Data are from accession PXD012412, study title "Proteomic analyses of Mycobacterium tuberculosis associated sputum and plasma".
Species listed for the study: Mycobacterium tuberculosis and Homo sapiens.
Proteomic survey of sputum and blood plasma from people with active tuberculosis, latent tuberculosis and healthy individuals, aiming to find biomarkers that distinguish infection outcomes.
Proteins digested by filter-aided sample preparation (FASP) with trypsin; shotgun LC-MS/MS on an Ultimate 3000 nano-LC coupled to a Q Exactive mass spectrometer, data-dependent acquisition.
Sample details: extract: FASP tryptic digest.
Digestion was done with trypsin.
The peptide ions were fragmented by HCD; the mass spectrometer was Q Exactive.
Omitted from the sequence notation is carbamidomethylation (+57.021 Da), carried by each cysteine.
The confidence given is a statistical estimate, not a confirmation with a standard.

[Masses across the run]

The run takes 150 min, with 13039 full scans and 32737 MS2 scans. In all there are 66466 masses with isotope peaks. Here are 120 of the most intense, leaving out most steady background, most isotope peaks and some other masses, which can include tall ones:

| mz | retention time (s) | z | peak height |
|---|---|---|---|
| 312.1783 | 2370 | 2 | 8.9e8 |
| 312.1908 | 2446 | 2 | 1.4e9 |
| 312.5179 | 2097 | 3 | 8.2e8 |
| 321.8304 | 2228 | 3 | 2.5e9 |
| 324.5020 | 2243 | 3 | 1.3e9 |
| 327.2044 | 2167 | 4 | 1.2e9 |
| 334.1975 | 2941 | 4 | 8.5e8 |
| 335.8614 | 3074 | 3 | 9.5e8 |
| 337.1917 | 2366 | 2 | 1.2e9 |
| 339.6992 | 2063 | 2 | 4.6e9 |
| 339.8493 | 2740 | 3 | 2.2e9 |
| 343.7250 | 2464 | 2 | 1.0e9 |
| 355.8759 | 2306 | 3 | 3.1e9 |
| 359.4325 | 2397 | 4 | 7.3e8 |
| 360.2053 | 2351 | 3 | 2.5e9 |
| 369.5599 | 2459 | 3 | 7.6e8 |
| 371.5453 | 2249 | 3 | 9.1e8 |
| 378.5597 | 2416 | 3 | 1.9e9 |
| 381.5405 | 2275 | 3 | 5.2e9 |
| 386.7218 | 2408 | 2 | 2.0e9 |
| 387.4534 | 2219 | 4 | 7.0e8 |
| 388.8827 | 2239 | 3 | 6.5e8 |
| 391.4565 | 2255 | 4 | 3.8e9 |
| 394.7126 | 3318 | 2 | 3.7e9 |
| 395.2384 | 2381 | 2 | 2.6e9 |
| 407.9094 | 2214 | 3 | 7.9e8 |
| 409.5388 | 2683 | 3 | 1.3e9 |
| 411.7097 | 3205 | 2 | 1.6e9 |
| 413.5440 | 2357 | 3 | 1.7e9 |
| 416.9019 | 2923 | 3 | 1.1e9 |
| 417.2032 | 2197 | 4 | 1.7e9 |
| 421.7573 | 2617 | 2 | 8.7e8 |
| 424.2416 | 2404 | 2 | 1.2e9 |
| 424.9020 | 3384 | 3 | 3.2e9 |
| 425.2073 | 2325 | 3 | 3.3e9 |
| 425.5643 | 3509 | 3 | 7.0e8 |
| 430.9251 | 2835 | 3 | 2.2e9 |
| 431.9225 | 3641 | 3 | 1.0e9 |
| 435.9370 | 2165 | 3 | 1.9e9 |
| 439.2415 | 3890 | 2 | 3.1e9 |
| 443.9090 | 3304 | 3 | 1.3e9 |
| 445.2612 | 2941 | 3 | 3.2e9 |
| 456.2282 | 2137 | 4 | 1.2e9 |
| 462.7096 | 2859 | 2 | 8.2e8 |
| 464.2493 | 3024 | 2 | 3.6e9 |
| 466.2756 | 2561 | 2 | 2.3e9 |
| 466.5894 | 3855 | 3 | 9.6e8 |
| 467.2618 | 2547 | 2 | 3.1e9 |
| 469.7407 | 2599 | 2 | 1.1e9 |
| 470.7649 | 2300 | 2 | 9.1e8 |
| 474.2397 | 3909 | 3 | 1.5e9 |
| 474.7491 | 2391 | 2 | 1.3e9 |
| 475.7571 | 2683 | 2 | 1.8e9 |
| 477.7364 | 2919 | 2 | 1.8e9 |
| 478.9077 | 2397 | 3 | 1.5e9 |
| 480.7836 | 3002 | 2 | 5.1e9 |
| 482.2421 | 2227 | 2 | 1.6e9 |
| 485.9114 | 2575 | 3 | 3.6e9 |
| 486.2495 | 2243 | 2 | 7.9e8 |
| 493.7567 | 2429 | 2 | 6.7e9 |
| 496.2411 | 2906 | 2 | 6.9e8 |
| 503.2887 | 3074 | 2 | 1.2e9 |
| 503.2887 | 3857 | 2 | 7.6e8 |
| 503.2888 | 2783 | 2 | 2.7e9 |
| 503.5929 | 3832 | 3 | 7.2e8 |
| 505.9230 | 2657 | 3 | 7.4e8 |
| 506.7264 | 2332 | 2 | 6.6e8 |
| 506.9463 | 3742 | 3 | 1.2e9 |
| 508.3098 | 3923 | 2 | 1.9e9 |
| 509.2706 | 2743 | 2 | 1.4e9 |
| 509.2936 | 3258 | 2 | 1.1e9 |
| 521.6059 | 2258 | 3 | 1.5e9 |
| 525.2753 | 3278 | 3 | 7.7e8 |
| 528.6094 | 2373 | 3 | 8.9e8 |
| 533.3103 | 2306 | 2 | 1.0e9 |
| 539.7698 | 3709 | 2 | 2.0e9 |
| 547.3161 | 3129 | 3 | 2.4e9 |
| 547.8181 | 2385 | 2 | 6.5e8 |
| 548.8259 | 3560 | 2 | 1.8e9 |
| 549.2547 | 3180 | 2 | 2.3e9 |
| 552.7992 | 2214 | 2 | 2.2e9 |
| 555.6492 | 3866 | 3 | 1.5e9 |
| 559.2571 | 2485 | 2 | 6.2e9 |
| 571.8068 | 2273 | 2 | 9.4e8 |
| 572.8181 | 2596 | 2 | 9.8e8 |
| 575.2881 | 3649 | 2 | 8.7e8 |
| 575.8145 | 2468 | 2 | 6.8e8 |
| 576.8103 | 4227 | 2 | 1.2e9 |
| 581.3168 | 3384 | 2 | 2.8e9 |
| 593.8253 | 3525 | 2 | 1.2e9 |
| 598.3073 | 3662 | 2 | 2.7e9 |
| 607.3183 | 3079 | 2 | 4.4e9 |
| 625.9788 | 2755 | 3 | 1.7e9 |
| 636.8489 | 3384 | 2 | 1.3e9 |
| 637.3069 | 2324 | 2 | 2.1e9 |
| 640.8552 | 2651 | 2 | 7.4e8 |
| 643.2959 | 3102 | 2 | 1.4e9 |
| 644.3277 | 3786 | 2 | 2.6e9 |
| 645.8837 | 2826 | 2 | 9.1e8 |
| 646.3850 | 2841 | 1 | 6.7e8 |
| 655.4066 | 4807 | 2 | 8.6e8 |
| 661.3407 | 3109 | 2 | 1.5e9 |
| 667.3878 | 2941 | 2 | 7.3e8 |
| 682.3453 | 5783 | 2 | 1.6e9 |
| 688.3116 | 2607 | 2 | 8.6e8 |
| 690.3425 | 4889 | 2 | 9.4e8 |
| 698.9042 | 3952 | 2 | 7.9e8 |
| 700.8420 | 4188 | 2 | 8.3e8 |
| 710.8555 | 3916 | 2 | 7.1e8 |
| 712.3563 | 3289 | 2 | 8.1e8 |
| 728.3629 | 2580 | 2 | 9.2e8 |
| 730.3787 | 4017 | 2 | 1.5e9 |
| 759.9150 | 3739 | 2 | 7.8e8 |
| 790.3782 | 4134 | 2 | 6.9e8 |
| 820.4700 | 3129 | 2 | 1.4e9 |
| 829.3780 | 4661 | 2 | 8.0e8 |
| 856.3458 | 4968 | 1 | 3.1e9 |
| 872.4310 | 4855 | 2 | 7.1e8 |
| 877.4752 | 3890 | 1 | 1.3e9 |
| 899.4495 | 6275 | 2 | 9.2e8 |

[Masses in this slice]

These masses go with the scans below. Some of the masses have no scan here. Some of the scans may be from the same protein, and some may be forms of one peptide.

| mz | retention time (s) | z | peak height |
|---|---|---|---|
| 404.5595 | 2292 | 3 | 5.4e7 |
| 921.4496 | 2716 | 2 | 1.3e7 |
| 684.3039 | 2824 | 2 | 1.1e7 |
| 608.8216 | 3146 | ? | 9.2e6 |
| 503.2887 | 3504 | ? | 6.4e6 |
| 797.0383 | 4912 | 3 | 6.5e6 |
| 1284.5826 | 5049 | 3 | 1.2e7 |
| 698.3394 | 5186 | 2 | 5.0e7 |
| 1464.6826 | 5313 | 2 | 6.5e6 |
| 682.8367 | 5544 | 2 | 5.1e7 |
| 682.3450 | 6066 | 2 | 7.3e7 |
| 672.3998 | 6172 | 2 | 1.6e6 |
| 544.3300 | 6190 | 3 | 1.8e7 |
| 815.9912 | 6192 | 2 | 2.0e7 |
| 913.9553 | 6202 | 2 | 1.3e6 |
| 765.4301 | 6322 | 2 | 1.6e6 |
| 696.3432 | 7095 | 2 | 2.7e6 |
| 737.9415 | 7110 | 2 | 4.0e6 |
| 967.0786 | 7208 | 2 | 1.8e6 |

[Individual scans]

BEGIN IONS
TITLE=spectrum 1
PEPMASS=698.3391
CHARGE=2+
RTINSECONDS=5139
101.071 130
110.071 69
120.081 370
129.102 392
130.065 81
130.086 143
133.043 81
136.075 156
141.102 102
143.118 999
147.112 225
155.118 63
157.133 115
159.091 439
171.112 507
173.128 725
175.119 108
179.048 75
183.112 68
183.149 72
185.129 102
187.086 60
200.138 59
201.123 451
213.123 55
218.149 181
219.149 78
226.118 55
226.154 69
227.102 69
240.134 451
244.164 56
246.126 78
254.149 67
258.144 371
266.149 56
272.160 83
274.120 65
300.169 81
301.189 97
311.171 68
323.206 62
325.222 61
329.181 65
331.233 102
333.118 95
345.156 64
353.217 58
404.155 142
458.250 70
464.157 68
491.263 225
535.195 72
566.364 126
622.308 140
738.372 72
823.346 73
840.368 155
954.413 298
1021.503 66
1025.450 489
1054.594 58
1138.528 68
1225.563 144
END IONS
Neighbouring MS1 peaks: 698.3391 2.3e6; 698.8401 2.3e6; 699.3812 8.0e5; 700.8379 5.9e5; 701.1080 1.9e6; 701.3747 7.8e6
Proposed peptide: GISLANW[Dioxidation]MCLAK
ID confidence: 90%
Other contenders: n/a
Source protein: Lysozyme C (LYZ, P61626)
Peak assignments:
143.118	a2
171.112	b2
1025.450	y8
240.134	b3-H2O
201.123	y2-NH3
159.091	Imm-W
129.102	y1-H2O
258.144	b3
954.413	y7
147.112	y1
491.263	y4
218.149	y2
840.368	y6
1225.563	y10
130.086	y1-NH3
404.155	internal ANW[Dioxidation]
622.308	y5
157.133	internal LA-CO
331.233	y3
185.129	internal LA
333.118	internal NW[Dioxidation]
272.160	internal SLA
133.043	Imm-C(cam)
246.126	internal CL-CO
823.346	y6-NH3
535.195	internal ANW[Dioxidation]M
464.157	internal NW[Dioxidation]M
1138.528	y9
254.149	internal SLA-H2O
274.120	internal CL
345.156	internal CLA
200.138	y2-H2O
353.217	b4-H2O

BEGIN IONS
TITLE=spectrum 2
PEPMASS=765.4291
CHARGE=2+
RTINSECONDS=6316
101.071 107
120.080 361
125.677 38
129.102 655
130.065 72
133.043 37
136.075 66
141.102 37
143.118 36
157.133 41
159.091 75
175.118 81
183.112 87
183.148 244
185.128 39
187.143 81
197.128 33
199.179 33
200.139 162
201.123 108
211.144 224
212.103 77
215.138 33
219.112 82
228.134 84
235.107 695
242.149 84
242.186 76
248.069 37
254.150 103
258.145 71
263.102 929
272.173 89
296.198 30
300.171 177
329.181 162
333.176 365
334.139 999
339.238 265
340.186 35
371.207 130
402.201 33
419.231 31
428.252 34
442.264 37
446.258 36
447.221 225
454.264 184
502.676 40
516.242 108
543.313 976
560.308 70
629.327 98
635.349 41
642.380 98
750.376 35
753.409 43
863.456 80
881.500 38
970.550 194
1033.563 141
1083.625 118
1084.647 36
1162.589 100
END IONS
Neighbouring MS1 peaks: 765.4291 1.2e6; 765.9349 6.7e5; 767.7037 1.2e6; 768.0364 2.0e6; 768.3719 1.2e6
Proposed peptide: DFALLSLQVPLKDA
ID confidence: 99%
Other contenders: n/a
Source protein: Complement C4-B (C4B, P0C0L5) (or a close relative)
Peak assignments:
334.139	b3
543.313	y5
263.102	b2
235.107	a2
333.176	y3
120.080	Imm-F
339.238	internal PLK
183.148	internal PL-CO
447.221	b4
211.144	internal PL
970.550	y9
454.264	internal PLKD
329.181	internal SLQ
200.139	internal QV-CO
201.123	internal LS
101.071	Imm-Q
629.327	b6-H2O
642.380	y6
183.112	internal LS-H2O
228.134	internal QV
242.149	internal LQ
219.112	internal FA
242.186	internal LK
560.308	b5
753.409	y7-NH3
157.133	internal AL-CO
185.128	internal AL
442.264	y8 2+
446.258	y4
428.252	y4-H2O
197.128	internal VP

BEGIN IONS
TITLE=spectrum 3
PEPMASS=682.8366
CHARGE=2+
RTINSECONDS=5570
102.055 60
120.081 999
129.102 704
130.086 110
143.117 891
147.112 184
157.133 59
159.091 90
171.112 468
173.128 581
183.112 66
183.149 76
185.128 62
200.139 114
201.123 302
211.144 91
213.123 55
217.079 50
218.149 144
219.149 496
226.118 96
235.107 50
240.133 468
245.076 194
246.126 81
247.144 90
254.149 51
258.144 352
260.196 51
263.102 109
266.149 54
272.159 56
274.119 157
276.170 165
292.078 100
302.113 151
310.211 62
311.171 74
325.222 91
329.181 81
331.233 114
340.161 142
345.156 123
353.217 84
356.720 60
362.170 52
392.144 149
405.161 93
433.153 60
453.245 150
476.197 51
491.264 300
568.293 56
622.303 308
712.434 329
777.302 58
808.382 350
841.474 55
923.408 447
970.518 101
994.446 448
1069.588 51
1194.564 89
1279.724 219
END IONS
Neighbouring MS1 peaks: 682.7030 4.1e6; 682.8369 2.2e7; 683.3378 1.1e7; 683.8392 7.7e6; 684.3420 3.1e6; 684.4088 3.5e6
Relative to scan 1, the neutral mass is about 31.01 Da lighter. Recurring here: that scan's b2, b3, y1, y2, y3, y4 and y5. Shifted by that mass: scan 1's y7 to 923.408, y8 to 994.446, y10 to 1194.564.
Proposed peptide: GISLAN[Deamidated]WMCLAK
ID confidence: 99%
Other contenders: n/a
Source protein: Lysozyme C (LYZ, P61626)
Peak assignments:
143.117	a2
129.102	y1-H2O
240.133	b3-H2O
171.112	b2
994.446	y8
923.408	y7
258.144	b3
808.382	y6
622.303	y5
201.123	y2-NH3
491.264	y4
147.112	y1
274.119	internal CL
302.113	internal N[Deamidated]W
218.149	y2
345.156	internal CLA
200.139	y2-H2O
331.233	y3
130.086	y1-NH3
292.078	internal MC
405.161	internal MCL
159.091	Imm-W
1194.564	y10
353.217	b4-H2O
246.126	internal CL-CO
185.128	internal LA
433.153	internal N[Deamidated]WM
157.133	internal LA-CO
272.159	internal SLA
476.197	internal MCLA
254.149	internal SLA-H2O

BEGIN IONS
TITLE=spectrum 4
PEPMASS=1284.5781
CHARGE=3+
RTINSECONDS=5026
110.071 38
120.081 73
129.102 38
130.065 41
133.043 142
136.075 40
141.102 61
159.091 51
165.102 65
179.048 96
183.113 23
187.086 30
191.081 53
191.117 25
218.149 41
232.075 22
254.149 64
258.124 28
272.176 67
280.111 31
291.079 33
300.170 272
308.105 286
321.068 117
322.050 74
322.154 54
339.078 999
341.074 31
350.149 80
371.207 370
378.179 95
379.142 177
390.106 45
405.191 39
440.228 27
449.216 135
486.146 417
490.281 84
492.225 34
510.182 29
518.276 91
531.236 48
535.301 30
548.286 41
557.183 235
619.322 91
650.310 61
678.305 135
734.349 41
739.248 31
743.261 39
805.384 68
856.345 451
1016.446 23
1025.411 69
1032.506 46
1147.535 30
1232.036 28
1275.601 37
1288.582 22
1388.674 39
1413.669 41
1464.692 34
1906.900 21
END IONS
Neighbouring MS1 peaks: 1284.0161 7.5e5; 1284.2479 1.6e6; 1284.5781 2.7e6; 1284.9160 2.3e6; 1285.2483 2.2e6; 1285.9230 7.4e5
Proposed peptide: YWCNDGKTPGAVNACHLSCSALLQDNIADAVACAK via the M+1 peak
ID confidence: 90%
Other contenders: n/a
Source protein: Lysozyme C (LYZ, P61626)
Peak assignments:
133.043	Imm-C(cam)
449.216	y4
378.179	y3
619.322	y6
350.149	b2
1025.411	b8
805.384	y8
322.154	a2
159.091	Imm-W
1032.506	y10
734.349	y7
218.149	y2
1413.669	y27 2+
548.286	y5
136.075	Imm-Y
1388.674	y13
129.102	y1-H2O
110.071	Imm-H
1275.601	y12
739.248	b5
1147.535	y11
510.182	b3
1232.036	b22 2+
1016.446	b18 2+
1288.582	b23 2+
1906.900	y18

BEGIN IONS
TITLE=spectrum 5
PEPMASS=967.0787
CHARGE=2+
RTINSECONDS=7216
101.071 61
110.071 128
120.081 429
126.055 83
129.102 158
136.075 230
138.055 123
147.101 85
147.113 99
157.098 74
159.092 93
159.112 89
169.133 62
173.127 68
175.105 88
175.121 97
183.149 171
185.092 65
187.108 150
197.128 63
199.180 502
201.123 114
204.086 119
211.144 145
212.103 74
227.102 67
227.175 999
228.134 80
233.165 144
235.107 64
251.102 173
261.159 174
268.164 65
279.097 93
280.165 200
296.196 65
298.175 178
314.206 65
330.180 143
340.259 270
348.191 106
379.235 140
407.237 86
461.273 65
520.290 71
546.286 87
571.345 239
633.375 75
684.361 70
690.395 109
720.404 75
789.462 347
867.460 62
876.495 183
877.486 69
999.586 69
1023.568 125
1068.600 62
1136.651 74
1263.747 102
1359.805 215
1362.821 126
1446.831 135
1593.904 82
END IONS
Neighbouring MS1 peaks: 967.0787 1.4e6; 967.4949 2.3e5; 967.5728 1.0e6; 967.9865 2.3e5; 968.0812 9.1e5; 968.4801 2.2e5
Proposed peptide: LLLFSPSVVHLGVPLSVGV
ID confidence: 90%
Other contenders: n/a
Source protein: Complement C4-B (C4B, P0C0L5) (or a close relative)
Peak assignments:
227.175	b2
199.180	a2
120.081	Imm-F
340.259	b3
571.345	y6
1359.805	y14
280.165	internal PLS-H2O
298.175	internal PLS
330.180	internal LFS-H2O
1446.831	y15
110.071	Imm-H
1362.821	b13
348.191	internal LFS
1263.747	b12
175.105	y2
407.237	internal VHLG
1593.904	y16
633.375	internal PSVVHL
157.098	y2-H2O
520.290	internal PSVVH
461.273	internal LLFS

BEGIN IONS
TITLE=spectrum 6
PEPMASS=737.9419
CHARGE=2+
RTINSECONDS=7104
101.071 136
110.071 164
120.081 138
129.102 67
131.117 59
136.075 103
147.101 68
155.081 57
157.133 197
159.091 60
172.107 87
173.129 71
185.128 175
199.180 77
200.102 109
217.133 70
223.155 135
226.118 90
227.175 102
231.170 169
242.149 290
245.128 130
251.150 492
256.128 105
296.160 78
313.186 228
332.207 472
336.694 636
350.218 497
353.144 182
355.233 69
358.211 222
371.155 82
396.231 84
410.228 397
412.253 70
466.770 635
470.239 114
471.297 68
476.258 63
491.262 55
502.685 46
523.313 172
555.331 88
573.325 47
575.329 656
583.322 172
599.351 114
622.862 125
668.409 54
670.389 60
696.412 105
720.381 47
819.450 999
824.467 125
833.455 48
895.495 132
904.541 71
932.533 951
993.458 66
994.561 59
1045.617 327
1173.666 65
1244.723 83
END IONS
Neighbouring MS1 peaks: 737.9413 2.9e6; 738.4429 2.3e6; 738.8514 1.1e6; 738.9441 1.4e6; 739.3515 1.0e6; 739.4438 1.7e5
Proposed peptide: HLVPGAPFLLQALV
ID confidence: 99%
Other contenders: n/a
Source protein: Complement C4-B (C4B, P0C0L5) (or a close relative)
Peak assignments:
819.450	b8
932.533	b9
575.329	b6
336.694	b7 2+
466.770	b9 2+
350.218	b3
251.150	b2
332.207	b3-H2O
410.228	b8 2+
1045.617	b10
242.149	internal LQ
313.186	internal LQA
358.211	internal PFL
157.133	internal AL-CO
185.128	internal AL
583.322	internal PGAPFL
523.313	b10 2+
231.170	y2
110.071	Imm-H
120.081	Imm-F
101.071	Imm-Q
223.155	a2
245.128	internal PF
622.862	b12 2+
470.239	internal PGAPF
599.351	internal PFLLQ
200.102	internal QA
227.175	internal LL
226.118	internal PGA
172.107	internal QA-CO
1244.723	b12
199.180	internal LL-CO
904.541	a9
217.133	internal PF-CO
412.253	y4-H2O
355.233	internal LLQ
471.297	internal PFLL
1173.666	b11
670.389	internal PFLLQA
155.081	internal PG

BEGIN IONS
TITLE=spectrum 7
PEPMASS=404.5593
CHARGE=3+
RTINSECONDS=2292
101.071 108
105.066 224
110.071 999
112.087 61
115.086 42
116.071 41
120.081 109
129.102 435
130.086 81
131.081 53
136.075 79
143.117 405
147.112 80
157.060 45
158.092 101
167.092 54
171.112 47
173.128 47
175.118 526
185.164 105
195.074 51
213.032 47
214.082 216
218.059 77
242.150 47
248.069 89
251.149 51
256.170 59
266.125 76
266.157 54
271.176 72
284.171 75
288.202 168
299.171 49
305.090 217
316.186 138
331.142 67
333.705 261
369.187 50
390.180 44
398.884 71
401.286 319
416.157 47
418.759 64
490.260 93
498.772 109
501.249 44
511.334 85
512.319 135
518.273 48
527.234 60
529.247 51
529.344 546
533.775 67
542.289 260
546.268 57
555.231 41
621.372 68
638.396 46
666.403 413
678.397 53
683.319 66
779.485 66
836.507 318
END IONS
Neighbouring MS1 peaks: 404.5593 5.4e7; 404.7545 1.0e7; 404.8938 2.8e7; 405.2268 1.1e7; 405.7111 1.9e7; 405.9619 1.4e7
Proposed peptide: KSCGLHQLLR
ID confidence: 99%
Other contenders: n/a
Source protein: Complement C4-B (C4B, P0C0L5) (or a close relative)
Peak assignments:
110.071	Imm-H
529.344	y4
175.118	y1
666.403	y5
143.117	internal GL-CO
401.286	y3
836.507	y7
333.705	y5 2+
542.289	y9 2+
305.090	internal SCG
288.202	y2
512.319	y4-NH3
498.772	y8 2+
101.071	Imm-Q
158.092	y1-NH3
490.260	y8-NH3 2+
248.069	internal SC
511.334	y4-H2O
218.059	internal CG
266.125	internal HQ
271.176	y2-NH3
398.884	prec-NH3 3+
331.142	internal CGL
533.775	y9-NH3 2+
779.485	y6
418.759	y7 2+
112.087	Imm-R-NH3
546.268	b5
251.149	internal LH
529.247	b5-NH3
518.273	a5
171.112	internal GL
242.150	internal QL
416.157	b4-NH3

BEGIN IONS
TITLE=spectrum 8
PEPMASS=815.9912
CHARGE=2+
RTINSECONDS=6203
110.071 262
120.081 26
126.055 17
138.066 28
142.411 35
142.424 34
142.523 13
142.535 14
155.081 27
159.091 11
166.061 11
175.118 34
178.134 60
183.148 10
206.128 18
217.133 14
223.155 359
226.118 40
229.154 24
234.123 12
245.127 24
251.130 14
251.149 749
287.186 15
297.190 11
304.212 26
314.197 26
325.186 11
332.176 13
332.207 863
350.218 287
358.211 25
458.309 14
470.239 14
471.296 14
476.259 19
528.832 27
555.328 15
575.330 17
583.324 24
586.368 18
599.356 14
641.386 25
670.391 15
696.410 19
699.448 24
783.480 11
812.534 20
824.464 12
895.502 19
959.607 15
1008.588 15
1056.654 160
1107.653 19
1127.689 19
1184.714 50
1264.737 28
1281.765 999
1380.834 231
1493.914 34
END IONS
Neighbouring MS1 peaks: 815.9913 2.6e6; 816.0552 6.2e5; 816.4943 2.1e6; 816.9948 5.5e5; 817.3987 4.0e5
Compared with scan 6, the neutral mass is about 156.10 Da heavier. The peaks in common include scan 6's b2, b3 and b6.
Proposed peptide: HLVPGAPFLLQALVR
ID confidence: 99%
Other contenders: n/a
Source protein: Complement C4-B (C4B, P0C0L5) (or a close relative)
Peak assignments:
1281.765	y12
332.207	b3-H2O
251.149	b2
223.155	a2
350.218	b3
110.071	Imm-H
1380.834	y13
1056.654	y9
1184.714	y11
226.118	internal PGA
175.118	y1
1493.914	y14
1264.737	y12-NH3
528.832	y9 2+
155.081	internal PG
120.081	Imm-F
641.386	y12 2+
358.211	internal PFL
699.448	y6
583.324	internal PGAPFL
245.127	internal PF
812.534	y7
1127.689	y10
586.368	y5
575.330	b6
670.391	b13-H2O 2+
959.607	y8
217.133	internal PF-CO
471.296	internal PFLL
599.356	internal PFLLQ
470.239	internal PGAPF
458.309	y4
325.186	internal VPGA

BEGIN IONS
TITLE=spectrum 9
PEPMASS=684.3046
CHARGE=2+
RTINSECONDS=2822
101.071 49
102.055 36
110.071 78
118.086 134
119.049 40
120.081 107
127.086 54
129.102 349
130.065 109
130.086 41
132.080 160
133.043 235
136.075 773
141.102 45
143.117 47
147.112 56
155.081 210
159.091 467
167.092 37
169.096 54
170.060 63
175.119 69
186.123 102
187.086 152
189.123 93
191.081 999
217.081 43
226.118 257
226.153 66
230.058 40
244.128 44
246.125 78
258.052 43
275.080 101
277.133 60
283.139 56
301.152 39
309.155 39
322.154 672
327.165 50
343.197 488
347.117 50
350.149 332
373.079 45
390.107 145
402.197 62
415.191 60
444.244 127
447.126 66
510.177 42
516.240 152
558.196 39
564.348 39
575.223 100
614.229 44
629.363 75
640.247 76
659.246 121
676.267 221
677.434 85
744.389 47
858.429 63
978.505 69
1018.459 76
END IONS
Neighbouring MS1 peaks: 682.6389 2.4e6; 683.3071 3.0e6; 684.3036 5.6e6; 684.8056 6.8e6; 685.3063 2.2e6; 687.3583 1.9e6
Proposed peptide: YWCNDGKTPGAV
ID confidence: 99%
Other contenders: n/a
Source protein: Lysozyme C (LYZ, P61626)
Peak assignments:
136.075	Imm-Y
322.154	a2
343.197	y4
159.091	Imm-W
350.149	b2
226.118	internal PGA
133.043	Imm-C(cam)
390.107	internal CND
118.086	y1
444.244	y5
189.123	y2
1018.459	y10
629.363	y7
447.126	internal CNDG
858.429	y9
402.197	internal DGKT
415.191	internal NDGK
327.165	internal TPGA
744.389	y8
510.177	b3
301.152	internal DGK

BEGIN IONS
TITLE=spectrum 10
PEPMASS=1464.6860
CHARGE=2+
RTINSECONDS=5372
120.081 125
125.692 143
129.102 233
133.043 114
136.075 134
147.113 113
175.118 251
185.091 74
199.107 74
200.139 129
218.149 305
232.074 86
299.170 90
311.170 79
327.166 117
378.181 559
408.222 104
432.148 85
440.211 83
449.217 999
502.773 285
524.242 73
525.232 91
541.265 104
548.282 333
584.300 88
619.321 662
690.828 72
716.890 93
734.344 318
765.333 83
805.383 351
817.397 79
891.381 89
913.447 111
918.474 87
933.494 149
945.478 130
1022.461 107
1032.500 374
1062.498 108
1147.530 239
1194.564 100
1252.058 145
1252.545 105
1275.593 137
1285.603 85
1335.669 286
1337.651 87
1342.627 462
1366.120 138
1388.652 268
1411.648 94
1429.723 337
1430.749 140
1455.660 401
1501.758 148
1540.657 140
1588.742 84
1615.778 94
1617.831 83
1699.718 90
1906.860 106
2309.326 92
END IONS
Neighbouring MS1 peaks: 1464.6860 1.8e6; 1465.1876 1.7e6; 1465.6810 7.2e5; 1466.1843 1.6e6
Proposed peptide: TPGAVN[Deamidated]ACHLSCSALLQDNIADAVACAK
ID confidence: 99%
Other contenders: n/a
Source protein: Lysozyme C (LYZ, P61626)
Peak assignments:
449.217	y4
619.321	y6
378.181	y3
1455.660	prec-H2O 2+
1032.500	y10
805.383	y8
548.282	y5
734.344	y7
218.149	y2
1147.530	y11
129.102	y1-H2O
1501.758	y14
1252.058	y23 2+
1275.593	y12
200.139	y2-H2O
327.166	b4
133.043	Imm-C(cam)
147.113	y1
1062.498	b20 2+
1022.461	b10
541.265	b6
408.222	b5-H2O
1194.564	y22 2+
299.170	a4
891.381	b9-H2O
918.474	y9
232.074	internal AC
440.211	internal PGAVN[Deamidated]
199.107	b2
524.242	b6-NH3

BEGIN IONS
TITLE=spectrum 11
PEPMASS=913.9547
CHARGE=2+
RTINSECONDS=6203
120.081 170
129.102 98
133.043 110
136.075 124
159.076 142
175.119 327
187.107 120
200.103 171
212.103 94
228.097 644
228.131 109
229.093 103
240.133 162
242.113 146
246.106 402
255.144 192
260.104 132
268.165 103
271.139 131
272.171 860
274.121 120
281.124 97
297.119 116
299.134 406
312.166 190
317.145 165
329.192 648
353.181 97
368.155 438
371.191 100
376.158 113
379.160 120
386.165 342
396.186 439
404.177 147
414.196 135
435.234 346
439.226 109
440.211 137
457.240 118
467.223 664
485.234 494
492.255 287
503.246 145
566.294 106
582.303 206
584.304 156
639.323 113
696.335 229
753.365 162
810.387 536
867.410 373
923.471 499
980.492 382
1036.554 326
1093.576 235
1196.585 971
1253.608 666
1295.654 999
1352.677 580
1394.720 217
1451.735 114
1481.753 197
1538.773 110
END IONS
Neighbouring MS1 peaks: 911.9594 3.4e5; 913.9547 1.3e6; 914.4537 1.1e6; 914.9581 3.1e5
Proposed peptide: VAGQM[Oxidation]LHGGGSRLNSGNR
ID confidence: 70%
Other contenders: n/a
Source protein: Carnitine O-acetyltransferase (CRAT, P43155), if the peptide is right
Peak assignments:
810.387	b8
867.410	b9
175.119	y1
1394.720	b14
1481.753	b15
753.365	b7
1538.773	b16
228.131	b3
439.226	b5-CH4SO

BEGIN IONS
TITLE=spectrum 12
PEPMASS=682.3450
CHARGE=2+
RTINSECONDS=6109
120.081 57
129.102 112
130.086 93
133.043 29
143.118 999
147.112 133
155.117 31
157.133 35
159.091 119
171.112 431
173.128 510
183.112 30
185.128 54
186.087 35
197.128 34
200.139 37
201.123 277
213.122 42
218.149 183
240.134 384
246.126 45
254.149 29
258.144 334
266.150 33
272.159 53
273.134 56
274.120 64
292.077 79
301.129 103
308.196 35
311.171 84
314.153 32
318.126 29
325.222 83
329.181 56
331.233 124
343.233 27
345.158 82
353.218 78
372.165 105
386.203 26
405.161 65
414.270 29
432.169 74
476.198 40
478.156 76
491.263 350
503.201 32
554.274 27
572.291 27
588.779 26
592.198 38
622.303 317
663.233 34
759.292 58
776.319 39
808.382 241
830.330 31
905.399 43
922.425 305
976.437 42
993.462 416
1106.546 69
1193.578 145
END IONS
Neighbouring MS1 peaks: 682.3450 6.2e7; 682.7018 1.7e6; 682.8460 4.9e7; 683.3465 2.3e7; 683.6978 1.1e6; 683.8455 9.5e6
Relative to scan 3, the neutral mass is about 0.98 Da lighter. The peaks in common include that scan's b2, b3, y1, y2, y3, y4, y5 and y6. Moved by the same mass: scan 3's y7 to 922.425, y8 to 993.462, y10 to 1193.578.
Proposed peptide: GISLANWMCLAK
ID confidence: 99%
Other contenders: n/a
Source protein: Lysozyme C (LYZ, P61626)
Peak assignments:
143.118	a2
171.112	b2
993.462	y8
240.134	b3-H2O
491.263	y4
258.144	b3
622.303	y5
922.425	y7
201.123	y2-NH3
808.382	y6
218.149	y2
1193.578	y10
147.112	y1
331.233	y3
159.091	Imm-W
129.102	y1-H2O
372.165	internal ANW
301.129	internal NW
130.086	y1-NH3
345.158	internal CLA
292.077	internal MC
353.218	b4-H2O
478.156	internal WMC
432.169	internal NWM
1106.546	y9
405.161	internal MCL
274.120	internal CL
273.134	internal NW-CO
185.128	internal LA
272.159	internal SLA
246.126	internal CL-CO
905.399	y7-NH3
976.437	y8-NH3
476.198	internal MCLA
592.198	internal NWMC
200.139	y2-H2O
157.133	internal LA-CO
186.087	internal AN
254.149	internal SLA-H2O
133.043	Imm-C(cam)
318.126	internal WM
588.779	y10-NH3 2+
386.203	internal SLAN

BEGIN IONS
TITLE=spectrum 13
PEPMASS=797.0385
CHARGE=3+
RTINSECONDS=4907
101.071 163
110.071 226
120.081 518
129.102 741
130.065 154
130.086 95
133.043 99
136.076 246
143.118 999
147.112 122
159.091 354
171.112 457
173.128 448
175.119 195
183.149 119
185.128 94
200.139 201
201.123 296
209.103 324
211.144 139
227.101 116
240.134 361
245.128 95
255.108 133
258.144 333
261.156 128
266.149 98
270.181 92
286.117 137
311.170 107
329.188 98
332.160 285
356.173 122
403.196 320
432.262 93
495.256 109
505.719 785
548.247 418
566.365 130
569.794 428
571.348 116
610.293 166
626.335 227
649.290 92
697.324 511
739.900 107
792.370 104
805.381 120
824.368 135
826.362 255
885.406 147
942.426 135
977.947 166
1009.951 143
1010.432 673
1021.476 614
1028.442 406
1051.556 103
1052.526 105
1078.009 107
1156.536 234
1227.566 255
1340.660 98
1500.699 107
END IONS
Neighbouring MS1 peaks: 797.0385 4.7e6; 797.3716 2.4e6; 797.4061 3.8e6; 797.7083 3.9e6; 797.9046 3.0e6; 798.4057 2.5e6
Proposed peptide: GISLANWM[Oxidation]CLAKW[Oxidation]ESGYNTR
ID confidence: 90%
Other contenders: n/a
Source protein: Lysozyme C (LYZ, P61626)
Peak assignments:
143.118	a2
505.719	y8-H2O 2+
1010.432	y8-H2O
697.324	y6
171.112	b2
173.128	internal IS-CO
1028.442	y8
240.134	b3-H2O
159.091	Imm-W
258.144	b3
201.123	internal IS
1227.566	y10
826.362	y7
136.076	Imm-Y
1156.536	y9
200.139	internal AK
175.119	y1
977.947	y16-CH4SO 2+
610.293	y5
1009.951	y16 2+
824.368	y13 2+
1500.699	y12
792.370	y13-CH4SO 2+
133.043	Imm-C(cam)
1340.660	y11
185.128	internal LA

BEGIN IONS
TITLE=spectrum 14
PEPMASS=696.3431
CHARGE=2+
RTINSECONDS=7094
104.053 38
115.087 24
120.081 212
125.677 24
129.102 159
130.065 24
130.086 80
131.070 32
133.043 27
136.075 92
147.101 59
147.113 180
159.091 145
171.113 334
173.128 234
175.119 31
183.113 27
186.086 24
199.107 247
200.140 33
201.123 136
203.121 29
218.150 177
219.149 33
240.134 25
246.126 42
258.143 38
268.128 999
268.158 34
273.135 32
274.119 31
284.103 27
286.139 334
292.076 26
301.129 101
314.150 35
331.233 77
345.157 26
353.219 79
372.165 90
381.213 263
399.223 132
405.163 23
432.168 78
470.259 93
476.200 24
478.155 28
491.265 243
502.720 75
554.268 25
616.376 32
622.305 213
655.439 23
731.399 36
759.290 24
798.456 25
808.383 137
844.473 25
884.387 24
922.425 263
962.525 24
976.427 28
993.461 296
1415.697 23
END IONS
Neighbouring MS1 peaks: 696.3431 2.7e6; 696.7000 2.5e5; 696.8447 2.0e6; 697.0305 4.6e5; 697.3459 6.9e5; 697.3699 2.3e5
Against scan 12, the neutral mass is about 28.00 Da heavier. The peaks in common include scan 12's y1, y2, y3, y4, y5, y6, y7 and y8. Shifted by that mass: scan 12's b2 to 199.107, b3 to 286.139.
Proposed peptide: [Formyl]-GISLANWMCLAK
ID confidence: 85%
Other contenders: n/a
Source protein: Lysozyme C (LYZ, P61626)
Peak assignments:
268.128	b3-H2O
286.139	b3
171.113	a2
993.461	y8
922.425	y7
381.213	b4-H2O
199.107	b2
491.265	y4
622.305	y5
147.113	y1
218.150	y2
129.102	y1-H2O
159.091	Imm-W
808.383	y6
201.123	y2-NH3
399.223	b4
301.129	internal NW
470.259	b5
372.165	internal ANW
130.086	y1-NH3
432.168	internal NWM
331.233	y3
246.126	internal CL-CO
104.053	Imm-M
258.143	a3
200.140	y2-H2O
273.135	internal NW-CO
274.119	internal CL
478.155	internal WMC
133.043	Imm-C(cam)
292.076	internal MC
345.157	internal CLA
476.200	internal MCLA
186.086	internal AN
405.163	internal MCL

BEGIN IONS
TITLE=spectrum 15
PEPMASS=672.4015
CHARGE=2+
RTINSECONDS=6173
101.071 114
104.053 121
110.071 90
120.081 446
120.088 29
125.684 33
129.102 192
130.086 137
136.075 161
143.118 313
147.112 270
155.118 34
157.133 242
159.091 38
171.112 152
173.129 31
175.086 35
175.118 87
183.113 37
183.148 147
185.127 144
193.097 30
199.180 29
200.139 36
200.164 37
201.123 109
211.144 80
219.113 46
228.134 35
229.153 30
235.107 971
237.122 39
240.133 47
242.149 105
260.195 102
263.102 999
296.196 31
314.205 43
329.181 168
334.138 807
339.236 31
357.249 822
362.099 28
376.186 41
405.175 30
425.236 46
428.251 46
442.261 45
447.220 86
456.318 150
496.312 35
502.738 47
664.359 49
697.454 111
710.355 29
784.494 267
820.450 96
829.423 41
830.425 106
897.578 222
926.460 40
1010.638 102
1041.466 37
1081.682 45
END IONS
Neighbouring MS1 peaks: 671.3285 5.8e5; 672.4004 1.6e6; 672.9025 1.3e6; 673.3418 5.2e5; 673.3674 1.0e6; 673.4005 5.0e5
Compared with scan 2, this peptide measures about 186.06 Da lighter. The peaks in common include scan 2's b2, b3 and b4. Shifted by that mass: that scan's y4 to 260.195 (y2 here), y5 to 357.249 (y3 here), y6 to 456.318 (y4 here), y9 to 784.494 (y7 here).
Proposed peptide: DFALLSLQVPLK
ID confidence: 99%
Other contenders: n/a
Source protein: Complement C4-B (C4B, P0C0L5) (or a close relative)
Peak assignments:
263.102	b2
235.107	a2
357.249	y3
334.138	b3
120.081	Imm-F
147.112	y1
784.494	y7
157.133	internal AL-CO
897.578	y8
129.102	y1-H2O
329.181	internal SLQ
456.318	y4
183.148	internal PL-CO
185.127	internal AL
130.086	y1-NH3
101.071	Imm-Q
697.454	y6
201.123	internal LS
242.149	internal LQ
260.195	y2
447.220	b4
211.144	internal PL
428.251	internal SLQV
219.113	internal FA
1081.682	y10
442.261	internal LSLQ
314.205	internal LLS
183.113	internal LS-H2O
200.139	internal QV-CO
228.134	internal QV
173.129	internal LS-CO
296.196	internal LLS-H2O
339.236	y3-H2O

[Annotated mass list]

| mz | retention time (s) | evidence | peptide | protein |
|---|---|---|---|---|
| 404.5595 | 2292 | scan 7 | KSCGLHQLLR | C4B (or a close relative) |
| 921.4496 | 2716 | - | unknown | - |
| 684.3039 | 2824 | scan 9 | YWCNDGKTPGAV | LYZ |
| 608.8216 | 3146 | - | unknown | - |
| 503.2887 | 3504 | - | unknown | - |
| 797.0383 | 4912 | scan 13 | GISLANWM[Oxidation]CLAKW[Oxidation]ESGYNTR | LYZ |
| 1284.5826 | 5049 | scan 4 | YWCNDGKTPGAVNACHLSCSALLQDNIADAVACAK via the M+1 peak | LYZ |
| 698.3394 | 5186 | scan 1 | GISLANW[Dioxidation]MCLAK | LYZ |
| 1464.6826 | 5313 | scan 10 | TPGAVN[Deamidated]ACHLSCSALLQDNIADAVACAK | LYZ |
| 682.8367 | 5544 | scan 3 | GISLAN[Deamidated]WMCLAK | LYZ |
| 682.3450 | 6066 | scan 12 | GISLANWMCLAK | LYZ |
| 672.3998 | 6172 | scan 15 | DFALLSLQVPLK | C4B (or a close relative) |
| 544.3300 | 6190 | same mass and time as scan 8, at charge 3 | HLVPGAPFLLQALVR | C4B (or a close relative) |
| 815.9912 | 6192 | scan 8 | HLVPGAPFLLQALVR | C4B (or a close relative) |
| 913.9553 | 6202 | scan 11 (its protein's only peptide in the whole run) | VAGQM[Oxidation]LHGGGSRLNSGNR (uncertain) | CRAT, if the peptide is right (rests on one peptide) |
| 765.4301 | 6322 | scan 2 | DFALLSLQVPLKDA | C4B (or a close relative) |
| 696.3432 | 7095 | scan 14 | [Formyl]-GISLANWMCLAK | LYZ |
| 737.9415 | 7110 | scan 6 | HLVPGAPFLLQALV | C4B (or a close relative) |
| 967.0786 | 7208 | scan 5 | LLLFSPSVVHLGVPLSVGV | C4B (or a close relative) |

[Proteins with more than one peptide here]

- Scans 1, 3, 4, 9, 10, 12, 13 and 14: 5 peptides of Lysozyme C (LYZ, P61626). These scans cover residues 40-59 and 81-115 of its 148 residues.
- Scans 2, 5, 6, 7, 8 and 15: 6 peptides of Complement C4-B (C4B, P0C0L5). These scans cover residues 23-41, 81-104 and 377-391 of its 1744 residues. Each could also come from a close relative.